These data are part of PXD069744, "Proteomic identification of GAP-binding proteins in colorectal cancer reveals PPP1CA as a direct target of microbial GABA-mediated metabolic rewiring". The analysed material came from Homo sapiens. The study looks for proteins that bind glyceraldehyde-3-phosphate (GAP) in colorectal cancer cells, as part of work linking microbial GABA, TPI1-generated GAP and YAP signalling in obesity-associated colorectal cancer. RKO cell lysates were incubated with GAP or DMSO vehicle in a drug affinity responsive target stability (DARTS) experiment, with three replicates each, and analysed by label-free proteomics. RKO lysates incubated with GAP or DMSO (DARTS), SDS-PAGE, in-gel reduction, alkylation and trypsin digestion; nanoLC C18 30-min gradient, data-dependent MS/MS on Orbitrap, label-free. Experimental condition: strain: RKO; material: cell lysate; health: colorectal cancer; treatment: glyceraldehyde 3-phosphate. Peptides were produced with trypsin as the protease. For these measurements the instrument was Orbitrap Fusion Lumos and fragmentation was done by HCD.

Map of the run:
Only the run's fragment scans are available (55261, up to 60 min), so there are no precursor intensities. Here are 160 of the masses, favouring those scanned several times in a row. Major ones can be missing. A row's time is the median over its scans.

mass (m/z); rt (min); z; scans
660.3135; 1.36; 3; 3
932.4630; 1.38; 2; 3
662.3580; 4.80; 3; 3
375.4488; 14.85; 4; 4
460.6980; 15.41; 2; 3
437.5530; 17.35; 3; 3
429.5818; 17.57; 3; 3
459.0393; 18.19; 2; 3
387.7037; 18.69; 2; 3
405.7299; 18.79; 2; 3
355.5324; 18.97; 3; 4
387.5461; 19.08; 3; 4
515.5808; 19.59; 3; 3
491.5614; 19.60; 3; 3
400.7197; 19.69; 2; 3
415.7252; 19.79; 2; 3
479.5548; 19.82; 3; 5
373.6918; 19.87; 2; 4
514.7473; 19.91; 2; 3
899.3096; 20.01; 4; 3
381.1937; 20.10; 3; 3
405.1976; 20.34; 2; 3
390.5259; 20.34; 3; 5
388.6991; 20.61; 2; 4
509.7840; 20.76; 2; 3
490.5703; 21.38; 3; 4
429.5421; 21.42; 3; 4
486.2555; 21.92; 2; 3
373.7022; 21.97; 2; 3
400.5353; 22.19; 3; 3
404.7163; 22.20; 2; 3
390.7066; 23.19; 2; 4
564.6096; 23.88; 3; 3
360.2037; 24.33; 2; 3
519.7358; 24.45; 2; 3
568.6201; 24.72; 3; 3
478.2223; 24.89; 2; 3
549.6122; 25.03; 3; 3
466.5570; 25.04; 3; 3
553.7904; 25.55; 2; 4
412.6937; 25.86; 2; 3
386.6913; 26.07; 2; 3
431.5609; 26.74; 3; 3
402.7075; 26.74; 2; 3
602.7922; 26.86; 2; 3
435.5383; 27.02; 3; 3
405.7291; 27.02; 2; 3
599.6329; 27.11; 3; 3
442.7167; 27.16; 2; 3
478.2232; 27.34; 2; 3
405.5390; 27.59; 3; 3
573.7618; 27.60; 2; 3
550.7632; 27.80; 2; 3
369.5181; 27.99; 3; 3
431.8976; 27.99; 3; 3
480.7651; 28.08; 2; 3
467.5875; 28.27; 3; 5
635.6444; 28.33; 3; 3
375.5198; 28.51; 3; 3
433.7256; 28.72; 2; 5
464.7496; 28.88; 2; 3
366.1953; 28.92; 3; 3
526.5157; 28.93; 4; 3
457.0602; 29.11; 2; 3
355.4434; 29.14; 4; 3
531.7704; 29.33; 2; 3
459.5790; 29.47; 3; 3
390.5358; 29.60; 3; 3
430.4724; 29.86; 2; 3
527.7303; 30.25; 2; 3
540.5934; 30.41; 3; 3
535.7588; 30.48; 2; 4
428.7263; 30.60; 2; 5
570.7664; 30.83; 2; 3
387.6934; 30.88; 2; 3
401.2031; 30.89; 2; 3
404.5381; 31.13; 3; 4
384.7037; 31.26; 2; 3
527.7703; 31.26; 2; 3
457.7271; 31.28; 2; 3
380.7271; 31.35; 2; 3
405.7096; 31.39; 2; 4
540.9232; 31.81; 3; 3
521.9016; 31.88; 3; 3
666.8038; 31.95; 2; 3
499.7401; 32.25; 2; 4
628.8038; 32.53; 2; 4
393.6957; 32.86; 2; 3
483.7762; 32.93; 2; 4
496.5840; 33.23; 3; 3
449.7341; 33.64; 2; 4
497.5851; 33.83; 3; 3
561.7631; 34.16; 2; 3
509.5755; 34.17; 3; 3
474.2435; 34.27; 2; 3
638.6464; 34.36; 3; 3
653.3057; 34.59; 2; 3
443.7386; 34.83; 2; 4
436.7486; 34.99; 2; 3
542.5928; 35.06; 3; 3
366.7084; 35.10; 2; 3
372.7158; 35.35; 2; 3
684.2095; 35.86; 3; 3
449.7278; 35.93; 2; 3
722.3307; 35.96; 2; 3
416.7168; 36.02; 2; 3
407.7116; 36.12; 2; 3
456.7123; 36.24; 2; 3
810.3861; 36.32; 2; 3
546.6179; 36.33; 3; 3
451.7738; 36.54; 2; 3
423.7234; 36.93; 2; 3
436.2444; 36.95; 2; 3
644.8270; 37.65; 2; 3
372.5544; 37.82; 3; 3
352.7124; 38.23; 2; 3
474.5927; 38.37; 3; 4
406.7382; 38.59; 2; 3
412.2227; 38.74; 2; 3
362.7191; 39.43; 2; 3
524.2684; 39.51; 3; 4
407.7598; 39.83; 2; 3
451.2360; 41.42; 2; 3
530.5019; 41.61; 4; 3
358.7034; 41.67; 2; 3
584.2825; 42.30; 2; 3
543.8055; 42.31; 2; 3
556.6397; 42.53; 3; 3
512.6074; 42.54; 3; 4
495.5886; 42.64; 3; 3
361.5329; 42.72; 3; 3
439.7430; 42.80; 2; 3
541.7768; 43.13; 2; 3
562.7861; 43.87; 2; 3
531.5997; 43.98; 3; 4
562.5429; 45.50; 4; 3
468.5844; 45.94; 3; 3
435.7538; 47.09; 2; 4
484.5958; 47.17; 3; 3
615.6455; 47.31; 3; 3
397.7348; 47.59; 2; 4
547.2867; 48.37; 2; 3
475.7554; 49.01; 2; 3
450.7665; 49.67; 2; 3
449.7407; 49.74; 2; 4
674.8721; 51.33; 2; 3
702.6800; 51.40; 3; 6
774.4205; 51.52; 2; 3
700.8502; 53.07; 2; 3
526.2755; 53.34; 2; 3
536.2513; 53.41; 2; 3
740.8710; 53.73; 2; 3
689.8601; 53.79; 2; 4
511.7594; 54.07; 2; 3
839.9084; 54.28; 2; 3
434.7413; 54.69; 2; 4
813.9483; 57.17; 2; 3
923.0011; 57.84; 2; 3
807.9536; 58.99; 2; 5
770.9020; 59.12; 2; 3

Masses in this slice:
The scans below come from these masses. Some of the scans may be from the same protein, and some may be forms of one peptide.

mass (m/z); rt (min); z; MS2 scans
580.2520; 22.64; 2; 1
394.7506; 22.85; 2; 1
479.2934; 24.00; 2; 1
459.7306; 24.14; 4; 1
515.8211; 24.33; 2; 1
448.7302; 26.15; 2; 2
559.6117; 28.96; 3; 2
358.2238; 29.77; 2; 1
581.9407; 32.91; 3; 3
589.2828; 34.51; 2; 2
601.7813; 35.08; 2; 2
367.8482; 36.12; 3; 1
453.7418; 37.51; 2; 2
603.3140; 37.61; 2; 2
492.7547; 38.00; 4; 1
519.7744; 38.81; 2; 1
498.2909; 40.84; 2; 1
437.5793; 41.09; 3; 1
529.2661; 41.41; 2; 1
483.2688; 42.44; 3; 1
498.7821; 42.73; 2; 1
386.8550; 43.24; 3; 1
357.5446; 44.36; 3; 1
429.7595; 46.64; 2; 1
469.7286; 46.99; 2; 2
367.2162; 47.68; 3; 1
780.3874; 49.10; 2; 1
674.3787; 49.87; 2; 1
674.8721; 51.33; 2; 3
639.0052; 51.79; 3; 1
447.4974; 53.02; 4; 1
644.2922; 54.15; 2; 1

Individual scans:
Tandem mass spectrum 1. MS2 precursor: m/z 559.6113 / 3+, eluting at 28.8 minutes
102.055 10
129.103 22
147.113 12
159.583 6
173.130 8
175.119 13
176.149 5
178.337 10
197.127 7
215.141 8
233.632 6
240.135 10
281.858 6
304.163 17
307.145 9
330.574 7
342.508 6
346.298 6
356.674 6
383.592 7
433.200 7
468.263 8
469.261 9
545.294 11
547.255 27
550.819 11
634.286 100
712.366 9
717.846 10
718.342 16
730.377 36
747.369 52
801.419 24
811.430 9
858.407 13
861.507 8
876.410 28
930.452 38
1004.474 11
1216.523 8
Assignments:
- 175.119: y1 +R
- 304.163: y2 +E
- 433.200: y3 +E
- 547.255: y4 +N
- 634.286: y5 +S
- 747.369: y6 +L
- 876.410: y7 +E
- 1004.474: y9 +GA
- 545.294: b5
- 730.377: b7 +QG
- 801.419: b8 +A
- 930.452: b9 +E
- 858.407: y7-H2O
- 712.366: b7-H2O
- 102.055: imm E
Putative IDs:
1. KSVTEQGAELSNEER | 99%
From: 14-3-3 protein zeta/delta (YWHAZ, P63104)

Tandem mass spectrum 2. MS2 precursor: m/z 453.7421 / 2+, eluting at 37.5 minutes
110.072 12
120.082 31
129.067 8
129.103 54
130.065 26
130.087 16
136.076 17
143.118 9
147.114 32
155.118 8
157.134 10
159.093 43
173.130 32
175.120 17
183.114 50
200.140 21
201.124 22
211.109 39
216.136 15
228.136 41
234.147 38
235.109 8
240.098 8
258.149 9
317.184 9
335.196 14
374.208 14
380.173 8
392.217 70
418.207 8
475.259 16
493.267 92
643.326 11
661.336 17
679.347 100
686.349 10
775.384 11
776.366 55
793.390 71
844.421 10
Assignments:
- 147.114: y1 +K
- 234.147: y2 +S
- 335.196: y3 +T
- 392.217: y4 +G
- 493.267: y5 +T
- 679.347: y6 +W
- 793.390: y7 +N
- 228.136: b2 +LN
- 129.103: y1-H2O
- 130.087: y1-NH3
- 216.136: y2-H2O
- 317.184: y3-H2O
- 374.208: y4-H2O
- 475.259: y5-H2O
- 661.336: y6-H2O
- 775.384: y7-H2O
- 776.366: y7-NH3
- 211.109: b2-NH3
- 200.140: a2
- 159.093: imm W
Putative IDs:
1. LNWTGTSK | 99%
From: Activator of 90 kDa heat shock protein ATPase homolog 1 (AHSA1, O95433)

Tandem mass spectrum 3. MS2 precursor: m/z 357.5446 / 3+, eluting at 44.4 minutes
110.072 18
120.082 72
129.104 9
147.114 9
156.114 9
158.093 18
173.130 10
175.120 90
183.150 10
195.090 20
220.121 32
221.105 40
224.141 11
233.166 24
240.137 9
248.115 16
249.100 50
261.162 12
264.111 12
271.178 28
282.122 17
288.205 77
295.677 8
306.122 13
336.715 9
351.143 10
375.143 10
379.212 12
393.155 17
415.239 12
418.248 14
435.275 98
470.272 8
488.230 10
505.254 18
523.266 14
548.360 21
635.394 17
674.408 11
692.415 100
Assignments:
- 175.120: y1 +R
- 288.205: y2 +L
- 435.275: y3 +F
- 548.360: y4 +L
- 635.394: y5 +S
- 692.415: y6 +G
- 415.239: y7^2 +H
- 379.212: b3 +LQH
- 523.266: b5 +GS
- 158.093: y1-NH3
- 271.178: y2-NH3
- 418.248: y3-NH3
- 674.408: y6-H2O
- 224.141: b2-H2O
- 505.254: b5-H2O
- 195.090: int HG
- 233.166: int LF-CO
- 261.162: int LF
- 264.111: int HGS-H2O
- 282.122: int HGS
- 110.072: imm H
- 120.082: imm F
Putative IDs:
1. LQHGSLFLR | 99%
From: L-lactate dehydrogenase A chain (LDHA, P00338)

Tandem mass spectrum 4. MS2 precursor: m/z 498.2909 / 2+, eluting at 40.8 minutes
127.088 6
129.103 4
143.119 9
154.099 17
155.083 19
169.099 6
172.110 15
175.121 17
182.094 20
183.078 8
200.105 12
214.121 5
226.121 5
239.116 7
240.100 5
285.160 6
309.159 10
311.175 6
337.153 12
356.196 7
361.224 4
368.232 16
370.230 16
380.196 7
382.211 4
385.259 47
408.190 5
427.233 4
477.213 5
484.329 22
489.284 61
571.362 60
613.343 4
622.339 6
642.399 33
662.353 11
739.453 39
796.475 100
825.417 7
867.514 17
Assignments:
- 175.121: y1 +R
- 385.259: y3 +PL
- 484.329: y4 +V
- 571.362: y5 +S
- 642.399: y6 +A
- 739.453: y7 +P
- 370.230: y7^2
- 796.475: y8 +G
- 867.514: y9 +A
- 200.105: b2 +QA
- 368.232: y3-NH3
- 361.224: y7-H2O^2
- 182.094: b2-H2O
- 183.078: b2-NH3
- 239.116: b3-H2O
- 240.100: b3-NH3
- 337.153: b4-NH3
- 408.190: b5-NH3
- 172.110: a2
- 489.284: prec-H2O^2
- 127.088: int GP-CO
- 155.083: int GP
- 169.099: int PA
- 226.121: int AGP
Putative IDs:
1. QAGPASVPLR | 99%
From: Protein disulfide-isomerase A3 (PDIA3, P30101)

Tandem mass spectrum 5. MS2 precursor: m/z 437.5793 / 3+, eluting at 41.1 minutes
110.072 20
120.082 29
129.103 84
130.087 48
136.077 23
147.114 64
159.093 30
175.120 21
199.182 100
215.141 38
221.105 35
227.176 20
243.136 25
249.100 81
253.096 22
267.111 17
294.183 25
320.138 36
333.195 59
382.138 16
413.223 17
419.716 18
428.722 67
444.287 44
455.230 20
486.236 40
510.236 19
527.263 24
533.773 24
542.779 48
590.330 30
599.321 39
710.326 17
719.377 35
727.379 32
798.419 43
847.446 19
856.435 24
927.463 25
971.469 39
Assignments:
- 147.114: y1 +K
- 333.195: y2 +W
- 590.330: y4 +KE
- 719.377: y5 +E
- 856.435: y6 +H
- 428.722: y6^2
- 971.469: y7 +D
- 486.236: y7^2
- 542.779: y8^2 +L
- 599.321: y9^2 +L
- 227.176: b2 +IL
- 129.103: y1-H2O
- 130.087: y1-NH3
- 419.716: y6-H2O^2
- 533.773: y8-H2O^2
- 199.182: a2
- 249.100: int HE-H2O
- 253.096: int DH
- 267.111: int HE
- 382.138: int DHE
- 510.236: int DHEK
- 110.072: imm H
- 159.093: imm W
Putative IDs:
1. ILLDHEKEWK | 99%
From: Arginine--tRNA ligase, cytoplasmic (RARS1, P54136)

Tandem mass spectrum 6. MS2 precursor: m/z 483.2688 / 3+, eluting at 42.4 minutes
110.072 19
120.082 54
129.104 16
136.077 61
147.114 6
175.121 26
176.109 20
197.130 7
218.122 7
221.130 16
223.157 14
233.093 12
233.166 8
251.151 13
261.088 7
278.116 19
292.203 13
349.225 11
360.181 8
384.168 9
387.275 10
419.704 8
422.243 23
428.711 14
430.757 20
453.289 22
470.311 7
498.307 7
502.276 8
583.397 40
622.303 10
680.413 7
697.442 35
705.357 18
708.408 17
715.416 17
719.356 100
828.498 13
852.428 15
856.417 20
Assignments: none
Putative IDs: none found

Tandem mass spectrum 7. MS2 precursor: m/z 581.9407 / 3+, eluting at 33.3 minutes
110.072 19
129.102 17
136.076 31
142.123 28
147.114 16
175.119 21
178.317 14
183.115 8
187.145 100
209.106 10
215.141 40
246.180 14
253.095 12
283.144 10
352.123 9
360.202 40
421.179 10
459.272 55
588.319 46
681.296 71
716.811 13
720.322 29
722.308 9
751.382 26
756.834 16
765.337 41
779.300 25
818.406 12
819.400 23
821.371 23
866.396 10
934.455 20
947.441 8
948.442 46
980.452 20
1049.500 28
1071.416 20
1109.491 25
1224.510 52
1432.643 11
Assignments:
- 175.119: y1 +R
- 360.202: y3 +GQ
- 459.272: y4 +V
- 588.319: y5 +E
- 751.382: y6 +Y
- 866.396: y7 +D
- 980.452: y8 +N
- 1109.491: y9 +Q(+0.98)
- 1224.510: y10 +D
- 681.296: y11^2 +H
- 1432.643: y12 +A
- 716.811: y12^2
- 765.337: y13^2 +P
- 215.141: b2 +IT
- 756.834: y13-NH3^2
- 187.145: a2
- 209.106: int AH
- 253.095: int HD
- 110.072: imm H
- 136.076: imm Y
Putative IDs:
1. ITPAHDQ(+0.98)NDYEVGQR | 95%
From: Valine--tRNA ligase (VARS1, P26640)

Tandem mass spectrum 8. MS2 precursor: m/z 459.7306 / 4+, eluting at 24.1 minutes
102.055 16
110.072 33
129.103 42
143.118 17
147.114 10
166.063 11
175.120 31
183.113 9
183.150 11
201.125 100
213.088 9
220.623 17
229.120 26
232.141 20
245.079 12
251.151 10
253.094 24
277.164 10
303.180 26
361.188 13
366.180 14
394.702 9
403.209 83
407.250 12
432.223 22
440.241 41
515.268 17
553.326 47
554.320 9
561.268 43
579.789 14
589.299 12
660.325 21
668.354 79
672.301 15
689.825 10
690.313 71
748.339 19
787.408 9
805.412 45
Assignments:
- 175.120: y1 +R
- 303.180: y2 +Q
- 440.241: y3 +H
- 220.623: y3^2
- 553.326: y4 +L
- 277.164: y4^2
- 668.354: y5 +D
- 805.412: y6 +H
- 403.209: y6^2
- 689.825: y11^2
- 660.325: b6
- 787.408: y6-H2O
- 394.702: y6-NH3^2
- 515.268: y8-H2O^2
- 579.789: y9-H2O^2
- 201.125: int VE-CO
- 229.120: int VE
- 245.079: int DE
- 251.151: int IH
- 253.094: int HD
- 366.180: int IHD
- 102.055: imm E
- 110.072: imm H
Putative IDs:
1. KVETSDEEIHDLHQR | 99%
From: Epoxide hydrolase 1 (EPHX1, P07099)

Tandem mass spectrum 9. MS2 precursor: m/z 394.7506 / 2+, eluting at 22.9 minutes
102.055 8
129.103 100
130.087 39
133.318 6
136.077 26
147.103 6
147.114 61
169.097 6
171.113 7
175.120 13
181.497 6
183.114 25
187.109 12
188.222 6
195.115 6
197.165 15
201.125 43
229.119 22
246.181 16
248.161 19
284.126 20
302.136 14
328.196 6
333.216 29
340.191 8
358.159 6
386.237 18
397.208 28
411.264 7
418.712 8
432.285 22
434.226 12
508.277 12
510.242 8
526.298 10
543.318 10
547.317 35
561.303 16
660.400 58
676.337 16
Assignments:
- 147.114: y1 +K
- 246.181: y2 +V
- 333.216: y3 +S
- 432.285: y4 +V
- 547.317: y5 +D
- 660.400: y6 +L
- 543.318: b5
- 129.103: y1-H2O
- 130.087: y1-NH3
- 340.191: b3-NH3
- 386.237: prec-NH3^2
- 284.126: int DVS-H2O
- 302.136: int DVS
Putative IDs:
1. KLDVSVK | 99%
From: Extended synaptotagmin-1 (ESYT1, Q9BSJ8)

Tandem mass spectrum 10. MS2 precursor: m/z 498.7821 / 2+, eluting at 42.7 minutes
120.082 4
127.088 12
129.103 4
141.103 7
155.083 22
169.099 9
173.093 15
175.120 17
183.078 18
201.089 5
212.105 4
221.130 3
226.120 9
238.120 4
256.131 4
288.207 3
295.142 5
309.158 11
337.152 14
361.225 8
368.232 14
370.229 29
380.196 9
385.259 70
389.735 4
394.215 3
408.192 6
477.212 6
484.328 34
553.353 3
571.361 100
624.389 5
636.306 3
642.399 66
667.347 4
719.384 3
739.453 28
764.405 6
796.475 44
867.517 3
Compared with scan 4, the neutral mass is about 0.98 Da heavier. Shared peaks include scan 4's y3, y4, y5, y6, y7, y7^2, y8 and y9. Shifted by that mass: scan 4's b2 to 201.089.
Assignments:
- 175.120: y1 +R
- 288.207: y2 +L
- 385.259: y3 +P
- 484.328: y4 +V
- 571.361: y5 +S
- 642.399: y6 +A
- 739.453: y7 +P
- 370.229: y7^2
- 796.475: y8 +G
- 867.517: y9 +A
- 201.089: b2 +Q(+0.98)A
- 368.232: y3-NH3
- 553.353: y5-H2O
- 624.389: y6-H2O
- 361.225: y7-H2O^2
- 389.735: y8-H2O^2
- 183.078: b2-H2O
- 337.152: b4-H2O
- 408.192: b5-H2O
- 173.093: a2
- 127.088: int GP-CO
- 141.103: int PA-CO
- 155.083: int GP
- 169.099: int PA
- 226.120: int AGP
- 238.120: int PAS-H2O
- 256.131: int PAS
Putative IDs:
1. Q(+0.98)AGPASVPLR | 99%
From: Protein disulfide-isomerase A3 (PDIA3, P30101)

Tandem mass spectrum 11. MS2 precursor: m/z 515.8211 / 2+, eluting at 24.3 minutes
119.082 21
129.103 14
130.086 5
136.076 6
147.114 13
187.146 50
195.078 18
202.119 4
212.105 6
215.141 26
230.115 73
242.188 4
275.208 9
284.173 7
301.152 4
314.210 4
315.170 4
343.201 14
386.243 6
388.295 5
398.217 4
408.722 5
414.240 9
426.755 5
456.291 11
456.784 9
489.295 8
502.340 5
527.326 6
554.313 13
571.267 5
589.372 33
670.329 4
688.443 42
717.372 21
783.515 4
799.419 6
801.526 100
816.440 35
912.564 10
Assignments:
- 147.114: y1 +K
- 275.208: y2 +K
- 388.295: y3 +L
- 502.340: y4 +N
- 589.372: y5 +S
- 688.443: y6 +V
- 801.526: y7 +L
- 230.115: b2 +TQ
- 343.201: b3 +L
- 129.103: y1-H2O
- 130.086: y1-NH3
- 783.515: y7-H2O
- 912.564: y8-NH3
- 456.291: y8-H2O^2
- 456.784: y8-NH3^2
- 212.105: b2-H2O
- 202.119: a2
- 242.188: int LK
- 301.152: int VSN
- 315.170: int SNL
- 414.240: int LVSN
Putative IDs:
1. TQLVSNLKK | 99%
From: Aspartate aminotransferase, mitochondrial (GOT2, P00505)

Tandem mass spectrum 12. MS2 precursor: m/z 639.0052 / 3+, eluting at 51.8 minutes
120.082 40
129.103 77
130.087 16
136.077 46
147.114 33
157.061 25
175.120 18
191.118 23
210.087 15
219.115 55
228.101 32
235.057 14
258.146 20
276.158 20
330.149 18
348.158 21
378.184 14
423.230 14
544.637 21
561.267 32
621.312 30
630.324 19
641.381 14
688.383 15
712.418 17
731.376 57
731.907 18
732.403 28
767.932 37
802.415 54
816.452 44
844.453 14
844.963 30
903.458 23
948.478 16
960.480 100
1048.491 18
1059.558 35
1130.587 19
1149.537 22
Assignments:
- 147.114: y1 +K
- 276.158: y4^2 +EFK
- 688.383: y11^2
- 731.907: y12^2 +S
- 844.453: y15^2 +GPA
- 157.061: b1 +(+27.99)-Q
- 228.101: b2 +A
- 129.103: y1-H2O
- 130.087: y1-NH3
- 630.324: y10-NH3^2
- 210.087: b2-H2O
- 258.146: int ASV
- 120.082: imm F
- 732.403: y12^2+i
Putative IDs:
1. (+27.99)-QAGPASVPLRTEEEFKK | 40%
From: Protein disulfide-isomerase A3 (PDIA3, P30101), if the peptide is right

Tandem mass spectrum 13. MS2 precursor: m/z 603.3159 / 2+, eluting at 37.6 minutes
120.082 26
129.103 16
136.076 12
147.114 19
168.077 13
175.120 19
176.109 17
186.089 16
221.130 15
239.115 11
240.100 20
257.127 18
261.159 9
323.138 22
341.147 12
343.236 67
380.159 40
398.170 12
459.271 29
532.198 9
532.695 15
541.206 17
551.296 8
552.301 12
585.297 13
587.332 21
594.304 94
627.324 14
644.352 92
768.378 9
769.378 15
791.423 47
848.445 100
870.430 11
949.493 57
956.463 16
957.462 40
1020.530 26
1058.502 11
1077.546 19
Assignments:
- 175.120: y1 +R
- 459.271: y4 +GNI
- 587.332: y5 +Q
- 644.352: y6 +G
- 791.423: y7 +F
- 848.445: y8 +G
- 949.493: y9 +T
- 1020.530: y10 +A
- 1077.546: y11 +G
- 186.089: b2 +QG
- 257.127: b3 +A
- 627.324: y6-NH3
- 168.077: b2-H2O
- 239.115: b3-H2O
- 240.100: b3-NH3
- 341.147: b4-NH3
- 398.170: b5-NH3
- 594.304: prec-H2O^2
- 120.082: imm F
Putative IDs:
1. QGATGFGQGNIR | 90%
From: 4-hydroxyphenylpyruvate dioxygenase-like protein (HPDL, Q96IR7)

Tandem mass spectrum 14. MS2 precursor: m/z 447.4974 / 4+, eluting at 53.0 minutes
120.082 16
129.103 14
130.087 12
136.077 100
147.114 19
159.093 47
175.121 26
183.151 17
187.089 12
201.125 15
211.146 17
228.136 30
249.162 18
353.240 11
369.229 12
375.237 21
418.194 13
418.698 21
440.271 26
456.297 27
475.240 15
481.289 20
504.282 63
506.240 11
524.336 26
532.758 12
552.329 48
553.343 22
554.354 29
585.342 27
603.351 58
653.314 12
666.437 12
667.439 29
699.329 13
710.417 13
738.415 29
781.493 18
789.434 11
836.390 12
Assignments:
- 175.121: y1 +R
- 456.297: y4 +PLA
- 120.082: imm F
Putative IDs:
1. LC(+57.02)HIAFHVPAGQPLAR | 60%
From: 4-hydroxyphenylpyruvate dioxygenase-like protein (HPDL, Q96IR7), if the peptide is right

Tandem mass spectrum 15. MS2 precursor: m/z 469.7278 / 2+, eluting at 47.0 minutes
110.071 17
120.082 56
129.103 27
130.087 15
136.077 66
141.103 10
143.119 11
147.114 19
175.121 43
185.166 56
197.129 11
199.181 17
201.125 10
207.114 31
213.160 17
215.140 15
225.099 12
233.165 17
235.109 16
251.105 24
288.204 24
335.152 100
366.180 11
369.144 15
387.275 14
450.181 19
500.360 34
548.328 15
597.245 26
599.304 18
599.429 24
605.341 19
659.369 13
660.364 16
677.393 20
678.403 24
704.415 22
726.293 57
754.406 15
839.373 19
Assignments:
- 175.121: y1 +R
- 335.152: y2 +C(+57.02)
- 450.181: y3 +N(+0.98)
- 597.245: y4 +F
- 726.293: y5 +E
- 839.373: y6 +L
- 213.160: b2 +VL
- 185.166: a2
- 120.082: imm F
Putative IDs:
1. VLEFN(+0.98)C(+57.02)R | 99%
From: Trifunctional purine biosynthetic protein adenosine-3 (GART, P22102)

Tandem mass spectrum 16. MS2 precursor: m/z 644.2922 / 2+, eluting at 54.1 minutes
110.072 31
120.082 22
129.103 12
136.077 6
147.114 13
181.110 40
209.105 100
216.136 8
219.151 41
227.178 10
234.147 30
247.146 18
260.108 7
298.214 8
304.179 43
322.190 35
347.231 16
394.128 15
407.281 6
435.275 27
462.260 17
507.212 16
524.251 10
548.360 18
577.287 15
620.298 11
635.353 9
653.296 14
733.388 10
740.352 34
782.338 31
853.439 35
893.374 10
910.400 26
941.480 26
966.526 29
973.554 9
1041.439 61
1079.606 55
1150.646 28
Assignments:
- 524.251: y4
- 653.296: y5 +E
- 782.338: y6 +E
- 910.400: y7 +Q
- 1041.439: y8 +M
- 247.146: b2 +FV
- 893.374: y7-NH3
- 219.151: a2
- 120.082: imm F
Putative IDs:
1. FVMQEEFSRD | 99%
From: Protein disulfide-isomerase A3 (PDIA3, P30101)

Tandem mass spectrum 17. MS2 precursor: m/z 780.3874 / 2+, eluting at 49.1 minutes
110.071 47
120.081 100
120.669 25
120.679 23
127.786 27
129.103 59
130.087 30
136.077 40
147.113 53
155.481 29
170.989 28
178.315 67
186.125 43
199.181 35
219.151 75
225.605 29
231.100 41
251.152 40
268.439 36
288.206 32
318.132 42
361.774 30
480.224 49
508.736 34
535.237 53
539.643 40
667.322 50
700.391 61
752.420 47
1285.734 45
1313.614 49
Assignments: none
Putative IDs: none found

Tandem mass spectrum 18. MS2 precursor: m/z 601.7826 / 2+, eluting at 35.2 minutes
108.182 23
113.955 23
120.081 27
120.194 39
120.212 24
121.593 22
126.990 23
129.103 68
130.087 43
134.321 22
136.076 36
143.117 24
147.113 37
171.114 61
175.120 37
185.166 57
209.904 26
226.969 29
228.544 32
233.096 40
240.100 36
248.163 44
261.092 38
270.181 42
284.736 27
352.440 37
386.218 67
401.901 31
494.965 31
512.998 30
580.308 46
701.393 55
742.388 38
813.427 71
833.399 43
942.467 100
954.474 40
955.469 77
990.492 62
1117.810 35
Assignments:
- 175.120: y1 +R
- 386.218: y3 +PN
- 742.388: y6 +NIQ(+0.98)
- 813.427: y7 +A
- 942.467: y8 +E
- 261.092: b2 +ME
- 233.096: a2
Putative IDs:
1. MEEANIQ(+0.98)PNR | 65%
2. MEEAN(+0.98)IQPNR | 30%
From: Leucine-rich PPR motif-containing protein, mitochondrial (LRPPRC, P42704)

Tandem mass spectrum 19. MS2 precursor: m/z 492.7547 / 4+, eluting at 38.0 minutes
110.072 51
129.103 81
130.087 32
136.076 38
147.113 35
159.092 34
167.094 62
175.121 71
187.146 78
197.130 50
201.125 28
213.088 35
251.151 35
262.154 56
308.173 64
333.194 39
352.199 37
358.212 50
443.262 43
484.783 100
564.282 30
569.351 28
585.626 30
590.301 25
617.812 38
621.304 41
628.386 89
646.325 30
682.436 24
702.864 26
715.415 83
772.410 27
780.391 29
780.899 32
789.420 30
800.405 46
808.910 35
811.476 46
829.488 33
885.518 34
Assignments:
- 147.113: y1 +K
- 333.194: y2 +W
- 590.301: y4 +EQ
- 617.812: y9^2
- 646.325: y10^2 +G
- 702.864: y11^2 +L
- 808.910: y13^2 +PD
- 352.199: b3 +TLH
- 564.282: b5 +PD
- 129.103: y1-H2O
- 130.087: y1-NH3
- 800.405: y13-NH3^2
- 197.130: b2-H2O
- 187.146: a2
- 110.072: imm H
- 159.092: imm W
Putative IDs:
1. TLHPDLGTDK(+57.02)DKEQWK | 10%
2. TLHPDLGTDKDK(+57.02)EQWK | 10%
3. TLHPDLGTDKD(+57.02)KEQWK | 10%
4. TLHPDLGTD(+57.02)KDKEQWK | 10%
From: L-lactate dehydrogenase A chain (LDHA, P00338), if the peptide is right

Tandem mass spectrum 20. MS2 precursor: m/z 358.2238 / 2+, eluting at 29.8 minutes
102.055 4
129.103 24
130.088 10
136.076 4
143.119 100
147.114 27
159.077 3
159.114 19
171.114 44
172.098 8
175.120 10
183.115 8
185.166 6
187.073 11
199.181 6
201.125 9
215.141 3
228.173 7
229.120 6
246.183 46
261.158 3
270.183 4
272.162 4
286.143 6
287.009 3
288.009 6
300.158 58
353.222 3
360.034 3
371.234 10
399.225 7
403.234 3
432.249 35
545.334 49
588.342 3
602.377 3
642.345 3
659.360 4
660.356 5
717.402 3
Assignments:
- 147.114: y1 +K
- 246.183: y2 +V
- 432.249: y4 +GE
- 545.334: y5 +L
- 171.114: b2 +AV
- 129.103: y1-H2O
- 130.088: y1-NH3
- 228.173: y2-H2O
- 143.119: a2
- 159.077: int GE-CO
- 187.073: int GE
- 201.125: int EV-CO
- 229.120: int EV
- 270.183: int VLG
- 286.143: int GEV
- 300.158: int LGE
- 399.225: int VLGE
- 102.055: imm E
Putative IDs:
1. AVLGEVK | 60%
From: Elongation factor 1-gamma (EEF1G, P26641), if the peptide is right

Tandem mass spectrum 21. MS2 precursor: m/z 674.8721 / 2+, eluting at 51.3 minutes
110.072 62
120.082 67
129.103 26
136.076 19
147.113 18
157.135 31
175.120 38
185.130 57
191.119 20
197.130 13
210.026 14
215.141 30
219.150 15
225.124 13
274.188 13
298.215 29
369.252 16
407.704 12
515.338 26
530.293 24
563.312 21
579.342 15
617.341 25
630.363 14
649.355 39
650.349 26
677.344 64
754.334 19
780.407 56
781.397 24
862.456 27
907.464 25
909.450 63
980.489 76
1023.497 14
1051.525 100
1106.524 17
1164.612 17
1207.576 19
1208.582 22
Assignments:
- 175.120: y1 +R
- 274.188: y2 +V
- 617.341: y6
- 780.407: y7 +Y
- 909.450: y8 +Q(+0.98)
- 980.489: y9 +A
- 1051.525: y10 +A
- 1164.612: y11 +I
- 185.130: b2 +AL
- 298.215: b3 +I
- 369.252: b4 +A
- 157.135: a2
- 136.076: imm Y
Putative IDs:
1. ALIAAQ(+0.98)YSGAQVR | 99%
From: Elongation factor 1-gamma (EEF1G, P26641)

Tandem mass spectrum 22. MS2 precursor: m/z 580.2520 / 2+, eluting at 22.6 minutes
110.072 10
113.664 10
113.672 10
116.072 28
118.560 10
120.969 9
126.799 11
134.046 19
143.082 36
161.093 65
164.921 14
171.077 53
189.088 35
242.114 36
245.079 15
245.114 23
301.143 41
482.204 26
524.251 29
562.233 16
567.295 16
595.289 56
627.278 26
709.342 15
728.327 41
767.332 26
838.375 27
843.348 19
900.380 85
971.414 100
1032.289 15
Assignments:
- 971.414: y7
- 189.088: b2 +TS
- 562.233: b5 +NMQ
- 171.077: b2-H2O
- 161.093: a2
Putative IDs:
1. TSNMQYQC(+57.02)K | 80%
From: Zinc finger homeobox protein 4 (ZFHX4, Q86UP3), if the peptide is right

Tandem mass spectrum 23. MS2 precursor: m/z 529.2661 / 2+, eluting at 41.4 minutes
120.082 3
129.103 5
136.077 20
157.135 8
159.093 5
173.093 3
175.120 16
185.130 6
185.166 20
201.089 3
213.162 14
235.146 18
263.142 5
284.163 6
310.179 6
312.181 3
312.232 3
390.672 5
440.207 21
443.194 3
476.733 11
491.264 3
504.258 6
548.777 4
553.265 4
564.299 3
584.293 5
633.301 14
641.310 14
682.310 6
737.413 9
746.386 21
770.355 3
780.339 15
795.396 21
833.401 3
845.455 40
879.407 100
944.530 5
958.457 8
Assignments:
- 310.179: y2 +YK
- 553.265: y4 +NE
- 682.310: y5 +Q(+0.98)
- 795.396: y6 +L
- 958.457: y7 +Y
- 263.142: b2 +VY
- 129.103: y1-H2O
- 235.146: a2
- 136.077: imm Y
Putative IDs:
1. VYLQ(+0.98)NEYK | 90%
From: Leucine-rich PPR motif-containing protein, mitochondrial (LRPPRC, P42704)

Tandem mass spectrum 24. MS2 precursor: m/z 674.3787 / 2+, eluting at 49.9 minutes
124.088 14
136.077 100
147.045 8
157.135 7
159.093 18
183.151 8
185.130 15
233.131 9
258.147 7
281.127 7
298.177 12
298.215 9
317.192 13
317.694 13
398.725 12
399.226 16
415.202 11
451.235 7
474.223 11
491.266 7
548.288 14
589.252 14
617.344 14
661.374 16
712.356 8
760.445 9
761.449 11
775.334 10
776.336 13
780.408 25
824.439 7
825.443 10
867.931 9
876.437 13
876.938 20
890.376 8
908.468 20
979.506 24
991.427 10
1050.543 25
Relative to scan 21, the neutral mass is about 0.99 Da lighter. The peaks in common include that scan's b2, b3, y6 and y7. Moved by the same mass: that scan's y8 to 908.468, y9 to 979.506, y10 to 1050.543.
Assignments:
- 617.344: y6
- 780.408: y7 +Y
- 908.468: y8 +Q
- 979.506: y9 +A
- 1050.543: y10 +A
- 185.130: b2 +AL
- 298.215: b3 +I
- 157.135: a2
- 136.077: imm Y
Putative IDs:
1. ALIAAQYSGAQVR | 99%
From: Elongation factor 1-gamma (EEF1G, P26641)

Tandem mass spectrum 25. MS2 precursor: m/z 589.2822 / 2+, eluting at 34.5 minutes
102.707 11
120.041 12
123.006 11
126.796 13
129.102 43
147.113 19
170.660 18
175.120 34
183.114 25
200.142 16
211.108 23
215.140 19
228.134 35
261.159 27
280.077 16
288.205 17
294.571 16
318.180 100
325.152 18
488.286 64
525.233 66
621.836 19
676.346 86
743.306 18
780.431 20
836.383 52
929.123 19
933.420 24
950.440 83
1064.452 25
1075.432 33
Assignments:
- 147.113: y1 +K
- 261.159: y3 +GG
- 318.180: y4 +G
- 488.286: y6 +GI
- 676.346: y8 +GM
- 836.383: y9 +C(+57.02)
- 1064.452: y11 +NN
- 228.134: b2 +LN
- 129.102: y1-H2O
- 211.108: b2-NH3
- 325.152: b3-NH3
- 200.142: a2
Putative IDs:
1. LNNC(+57.02)GMGIGGGK | 99%
From: Ran GTPase-activating protein 1 (RANGAP1, P46060)

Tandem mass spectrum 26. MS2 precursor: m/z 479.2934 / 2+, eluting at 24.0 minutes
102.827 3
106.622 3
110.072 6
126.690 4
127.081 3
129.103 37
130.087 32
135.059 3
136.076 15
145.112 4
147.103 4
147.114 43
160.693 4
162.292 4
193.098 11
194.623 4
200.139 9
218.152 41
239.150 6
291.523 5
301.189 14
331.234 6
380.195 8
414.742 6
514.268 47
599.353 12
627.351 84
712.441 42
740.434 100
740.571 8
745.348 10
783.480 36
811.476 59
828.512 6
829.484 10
Assignments:
- 147.114: y1 +K
- 218.152: y2 +A
- 331.234: y3 +L
- 514.268: b4
- 627.351: b5 +I
- 740.434: b6 +L
- 811.476: b7 +A
- 129.103: y1-H2O
- 130.087: y1-NH3
- 200.139: y2-H2O
- 239.150: b2-NH3
- 599.353: a5
- 712.441: a6
- 783.480: a7
Putative IDs:
1. VREEILAK | 75%

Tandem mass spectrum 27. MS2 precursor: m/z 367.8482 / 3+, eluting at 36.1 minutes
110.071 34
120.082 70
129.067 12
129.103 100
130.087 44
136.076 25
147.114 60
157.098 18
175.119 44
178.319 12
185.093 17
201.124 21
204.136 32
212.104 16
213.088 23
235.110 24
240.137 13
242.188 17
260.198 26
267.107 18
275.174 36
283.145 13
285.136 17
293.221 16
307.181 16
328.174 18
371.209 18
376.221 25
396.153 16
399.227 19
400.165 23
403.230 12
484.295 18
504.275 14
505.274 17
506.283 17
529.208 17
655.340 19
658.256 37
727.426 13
Assignments: none
Putative IDs: unidentified

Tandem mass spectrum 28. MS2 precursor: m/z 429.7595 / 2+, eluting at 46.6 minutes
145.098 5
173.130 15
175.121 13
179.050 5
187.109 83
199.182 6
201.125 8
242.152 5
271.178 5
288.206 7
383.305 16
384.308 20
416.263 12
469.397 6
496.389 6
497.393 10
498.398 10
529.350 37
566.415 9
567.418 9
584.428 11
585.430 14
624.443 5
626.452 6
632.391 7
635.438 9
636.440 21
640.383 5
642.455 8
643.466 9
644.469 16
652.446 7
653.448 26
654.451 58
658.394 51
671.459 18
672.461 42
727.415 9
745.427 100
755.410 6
Assignments:
- 175.121: y1 +R
- 288.206: y2 +L
- 416.263: y3 +Q
- 529.350: y4 +L
- 658.394: y5 +E
- 745.427: y6 +S
- 201.125: b2 +LS
- 271.178: y2-NH3
- 640.383: y5-H2O
- 727.415: y6-H2O
- 173.130: a2
Putative IDs:
1. LSELQLR | 99%
From: Probable E3 ubiquitin-protein ligase HERC1 (HERC1, Q15751) (or a close relative)

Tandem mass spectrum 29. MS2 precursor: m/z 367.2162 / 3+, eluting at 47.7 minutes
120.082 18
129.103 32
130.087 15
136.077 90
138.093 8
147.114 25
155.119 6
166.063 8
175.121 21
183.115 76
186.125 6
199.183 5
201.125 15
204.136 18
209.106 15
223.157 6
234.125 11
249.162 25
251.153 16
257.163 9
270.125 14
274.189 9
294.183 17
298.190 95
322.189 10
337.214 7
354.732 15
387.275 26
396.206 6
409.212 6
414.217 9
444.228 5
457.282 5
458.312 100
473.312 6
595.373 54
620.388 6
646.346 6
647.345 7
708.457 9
Assignments:
- 175.121: y1 +R
- 274.189: y2 +V
- 387.275: y3 +I
- 458.312: y4 +A
- 595.373: y5 +H
- 298.190: y5^2
- 708.457: y6 +L
- 354.732: y6^2
- 257.163: y2-NH3
- 201.125: a2
- 209.106: int HA
- 223.157: int LH-CO
- 251.153: int LH
- 322.189: int LHA
- 414.217: int YLH
- 136.077: imm Y
Putative IDs:
1. EVYLHAIVR | 99%
From: Valine--tRNA ligase (VARS1, P26640)

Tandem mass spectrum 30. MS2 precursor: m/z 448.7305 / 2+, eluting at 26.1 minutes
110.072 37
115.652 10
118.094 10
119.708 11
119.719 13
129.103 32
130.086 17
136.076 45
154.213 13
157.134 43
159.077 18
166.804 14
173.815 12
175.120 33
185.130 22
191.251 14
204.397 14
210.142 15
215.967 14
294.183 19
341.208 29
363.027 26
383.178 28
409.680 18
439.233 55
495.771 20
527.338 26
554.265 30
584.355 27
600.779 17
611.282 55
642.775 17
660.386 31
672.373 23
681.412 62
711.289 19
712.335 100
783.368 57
Assignments:
- 175.120: y1 +R
- 439.233: y3 +YT
- 554.265: y4 +D
- 611.282: y5 +G
- 712.335: y6 +T
- 783.368: y7 +A
- 185.130: b2 +LA
- 383.178: y7-H2O^2
- 157.134: a2
- 159.077: int TG
- 136.076: imm Y
Putative IDs:
1. LATGDYTR | 99%
From: Uridine 5'-monophosphate synthase (UMPS, P11172)

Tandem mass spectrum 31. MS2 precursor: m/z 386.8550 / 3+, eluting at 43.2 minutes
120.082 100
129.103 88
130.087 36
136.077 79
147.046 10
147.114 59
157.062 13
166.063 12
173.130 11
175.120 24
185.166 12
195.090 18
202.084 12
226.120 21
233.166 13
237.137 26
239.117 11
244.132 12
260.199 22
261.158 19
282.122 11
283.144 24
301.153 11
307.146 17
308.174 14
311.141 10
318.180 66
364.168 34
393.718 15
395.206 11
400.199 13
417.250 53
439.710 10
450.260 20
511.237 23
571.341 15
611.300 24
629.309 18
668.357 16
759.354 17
Assignments:
- 147.114: y1 +K
- 307.146: y2 +C(+57.02)
- 364.168: y3 +G
- 511.237: y4 +F
- 759.354: y6 +TF
- 400.199: b3 +YVH
- 129.103: y1-H2O
- 130.087: y1-NH3
- 439.710: y7-H2O^2
- 120.082: imm F
- 136.077: imm Y
Putative IDs:
1. YVHTFFGC(+57.02)K | 99%
From: Sulfhydryl oxidase 2 (QSOX2, Q6ZRP7)

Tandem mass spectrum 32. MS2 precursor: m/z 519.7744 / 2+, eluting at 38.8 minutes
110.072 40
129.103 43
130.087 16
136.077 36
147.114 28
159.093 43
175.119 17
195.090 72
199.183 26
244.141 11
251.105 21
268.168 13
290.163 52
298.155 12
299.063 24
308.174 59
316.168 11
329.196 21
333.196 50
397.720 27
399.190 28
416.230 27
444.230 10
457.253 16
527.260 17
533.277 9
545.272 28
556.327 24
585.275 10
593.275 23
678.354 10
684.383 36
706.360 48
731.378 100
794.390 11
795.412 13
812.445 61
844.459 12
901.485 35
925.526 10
Assignments:
- 147.114: y1 +K
- 333.196: y2 +W
- 533.277: y4 +AQ(+0.98)
- 731.378: y6 +PT
- 844.459: y7 +I
- 901.485: y8 +G
- 195.090: b2 +HG
- 308.174: b3 +I
- 706.360: b7
- 129.103: y1-H2O
- 130.087: y1-NH3
- 316.168: y2-NH3
- 444.230: y3-H2O
- 290.163: b3-H2O
- 268.168: int GIP
- 399.190: int PTAQ(+0.98)
- 585.275: int PTAQ(+0.98)W
- 110.072: imm H
- 159.093: imm W
Putative IDs:
1. HGIPTAQ(+0.98)WK | 95%
From: Trifunctional purine biosynthetic protein adenosine-3 (GART, P22102)

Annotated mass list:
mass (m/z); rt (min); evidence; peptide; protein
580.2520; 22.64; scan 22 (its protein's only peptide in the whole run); TSNMQYQC(+57.02)K (uncertain); ZFHX4, if the peptide is right (rests on one peptide)
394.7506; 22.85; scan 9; KLDVSVK; ESYT1
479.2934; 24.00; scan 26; VREEILAK (uncertain); -
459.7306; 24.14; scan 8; KVETSDEEIHDLHQR; EPHX1
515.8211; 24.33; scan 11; TQLVSNLKK; GOT2
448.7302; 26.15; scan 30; LATGDYTR; UMPS
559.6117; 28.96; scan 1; KSVTEQGAELSNEER; YWHAZ
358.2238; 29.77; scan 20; AVLGEVK (uncertain); EEF1G, if the peptide is right
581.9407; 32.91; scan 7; ITPAHDQ(+0.98)NDYEVGQR; VARS1
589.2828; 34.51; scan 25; LNNC(+57.02)GMGIGGGK; RANGAP1
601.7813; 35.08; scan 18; MEEANIQ(+0.98)PNR (site uncertain); LRPPRC
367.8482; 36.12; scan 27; no label; -
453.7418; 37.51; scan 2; LNWTGTSK; AHSA1
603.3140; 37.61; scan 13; QGATGFGQGNIR; HPDL
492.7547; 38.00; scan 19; TLHPDLGTDK(+57.02)DKEQWK (only a guess); LDHA, if the peptide is right
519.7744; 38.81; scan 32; HGIPTAQ(+0.98)WK; GART
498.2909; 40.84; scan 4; QAGPASVPLR; PDIA3
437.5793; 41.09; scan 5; ILLDHEKEWK; RARS1
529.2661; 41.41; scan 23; VYLQ(+0.98)NEYK; LRPPRC
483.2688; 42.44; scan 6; no label; -
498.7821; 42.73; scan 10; Q(+0.98)AGPASVPLR; PDIA3
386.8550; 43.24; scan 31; YVHTFFGC(+57.02)K; QSOX2
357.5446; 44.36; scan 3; LQHGSLFLR; LDHA
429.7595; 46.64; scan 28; LSELQLR; HERC1 (or a close relative)
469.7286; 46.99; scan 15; VLEFN(+0.98)C(+57.02)R; GART
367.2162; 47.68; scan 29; EVYLHAIVR; VARS1
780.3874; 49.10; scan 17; no label; -
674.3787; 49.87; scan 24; ALIAAQYSGAQVR; EEF1G
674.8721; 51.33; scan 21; ALIAAQ(+0.98)YSGAQVR; EEF1G
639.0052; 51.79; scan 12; (+27.99)-QAGPASVPLRTEEEFKK (only a guess); PDIA3, if the peptide is right
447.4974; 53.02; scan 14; LC(+57.02)HIAFHVPAGQPLAR (uncertain); HPDL, if the peptide is right
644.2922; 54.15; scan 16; FVMQEEFSRD; PDIA3

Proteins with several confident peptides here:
- Scans 4, 10 and 16: 2 peptides of Protein disulfide-isomerase A3 (PDIA3, P30101). These scans cover residues 131-140 and 336-345 of its 505 residues. Scan 12 may belong here too.
- Scans 7 and 29: 2 peptides of Valine--tRNA ligase (VARS1, P26640). These scans cover residues 592-606 and 848-856 of its 1264 residues.
- Scans 15 and 32: 2 peptides of Trifunctional purine biosynthetic protein adenosine-3 (GART, P22102). These scans cover residues 117-125 and 286-292 of its 1010 residues.
- Scans 18 and 23: 2 peptides of Leucine-rich PPR motif-containing protein, mitochondrial (LRPPRC, P42704). These scans cover residues 171-178 and 188-197 of its 1394 residues.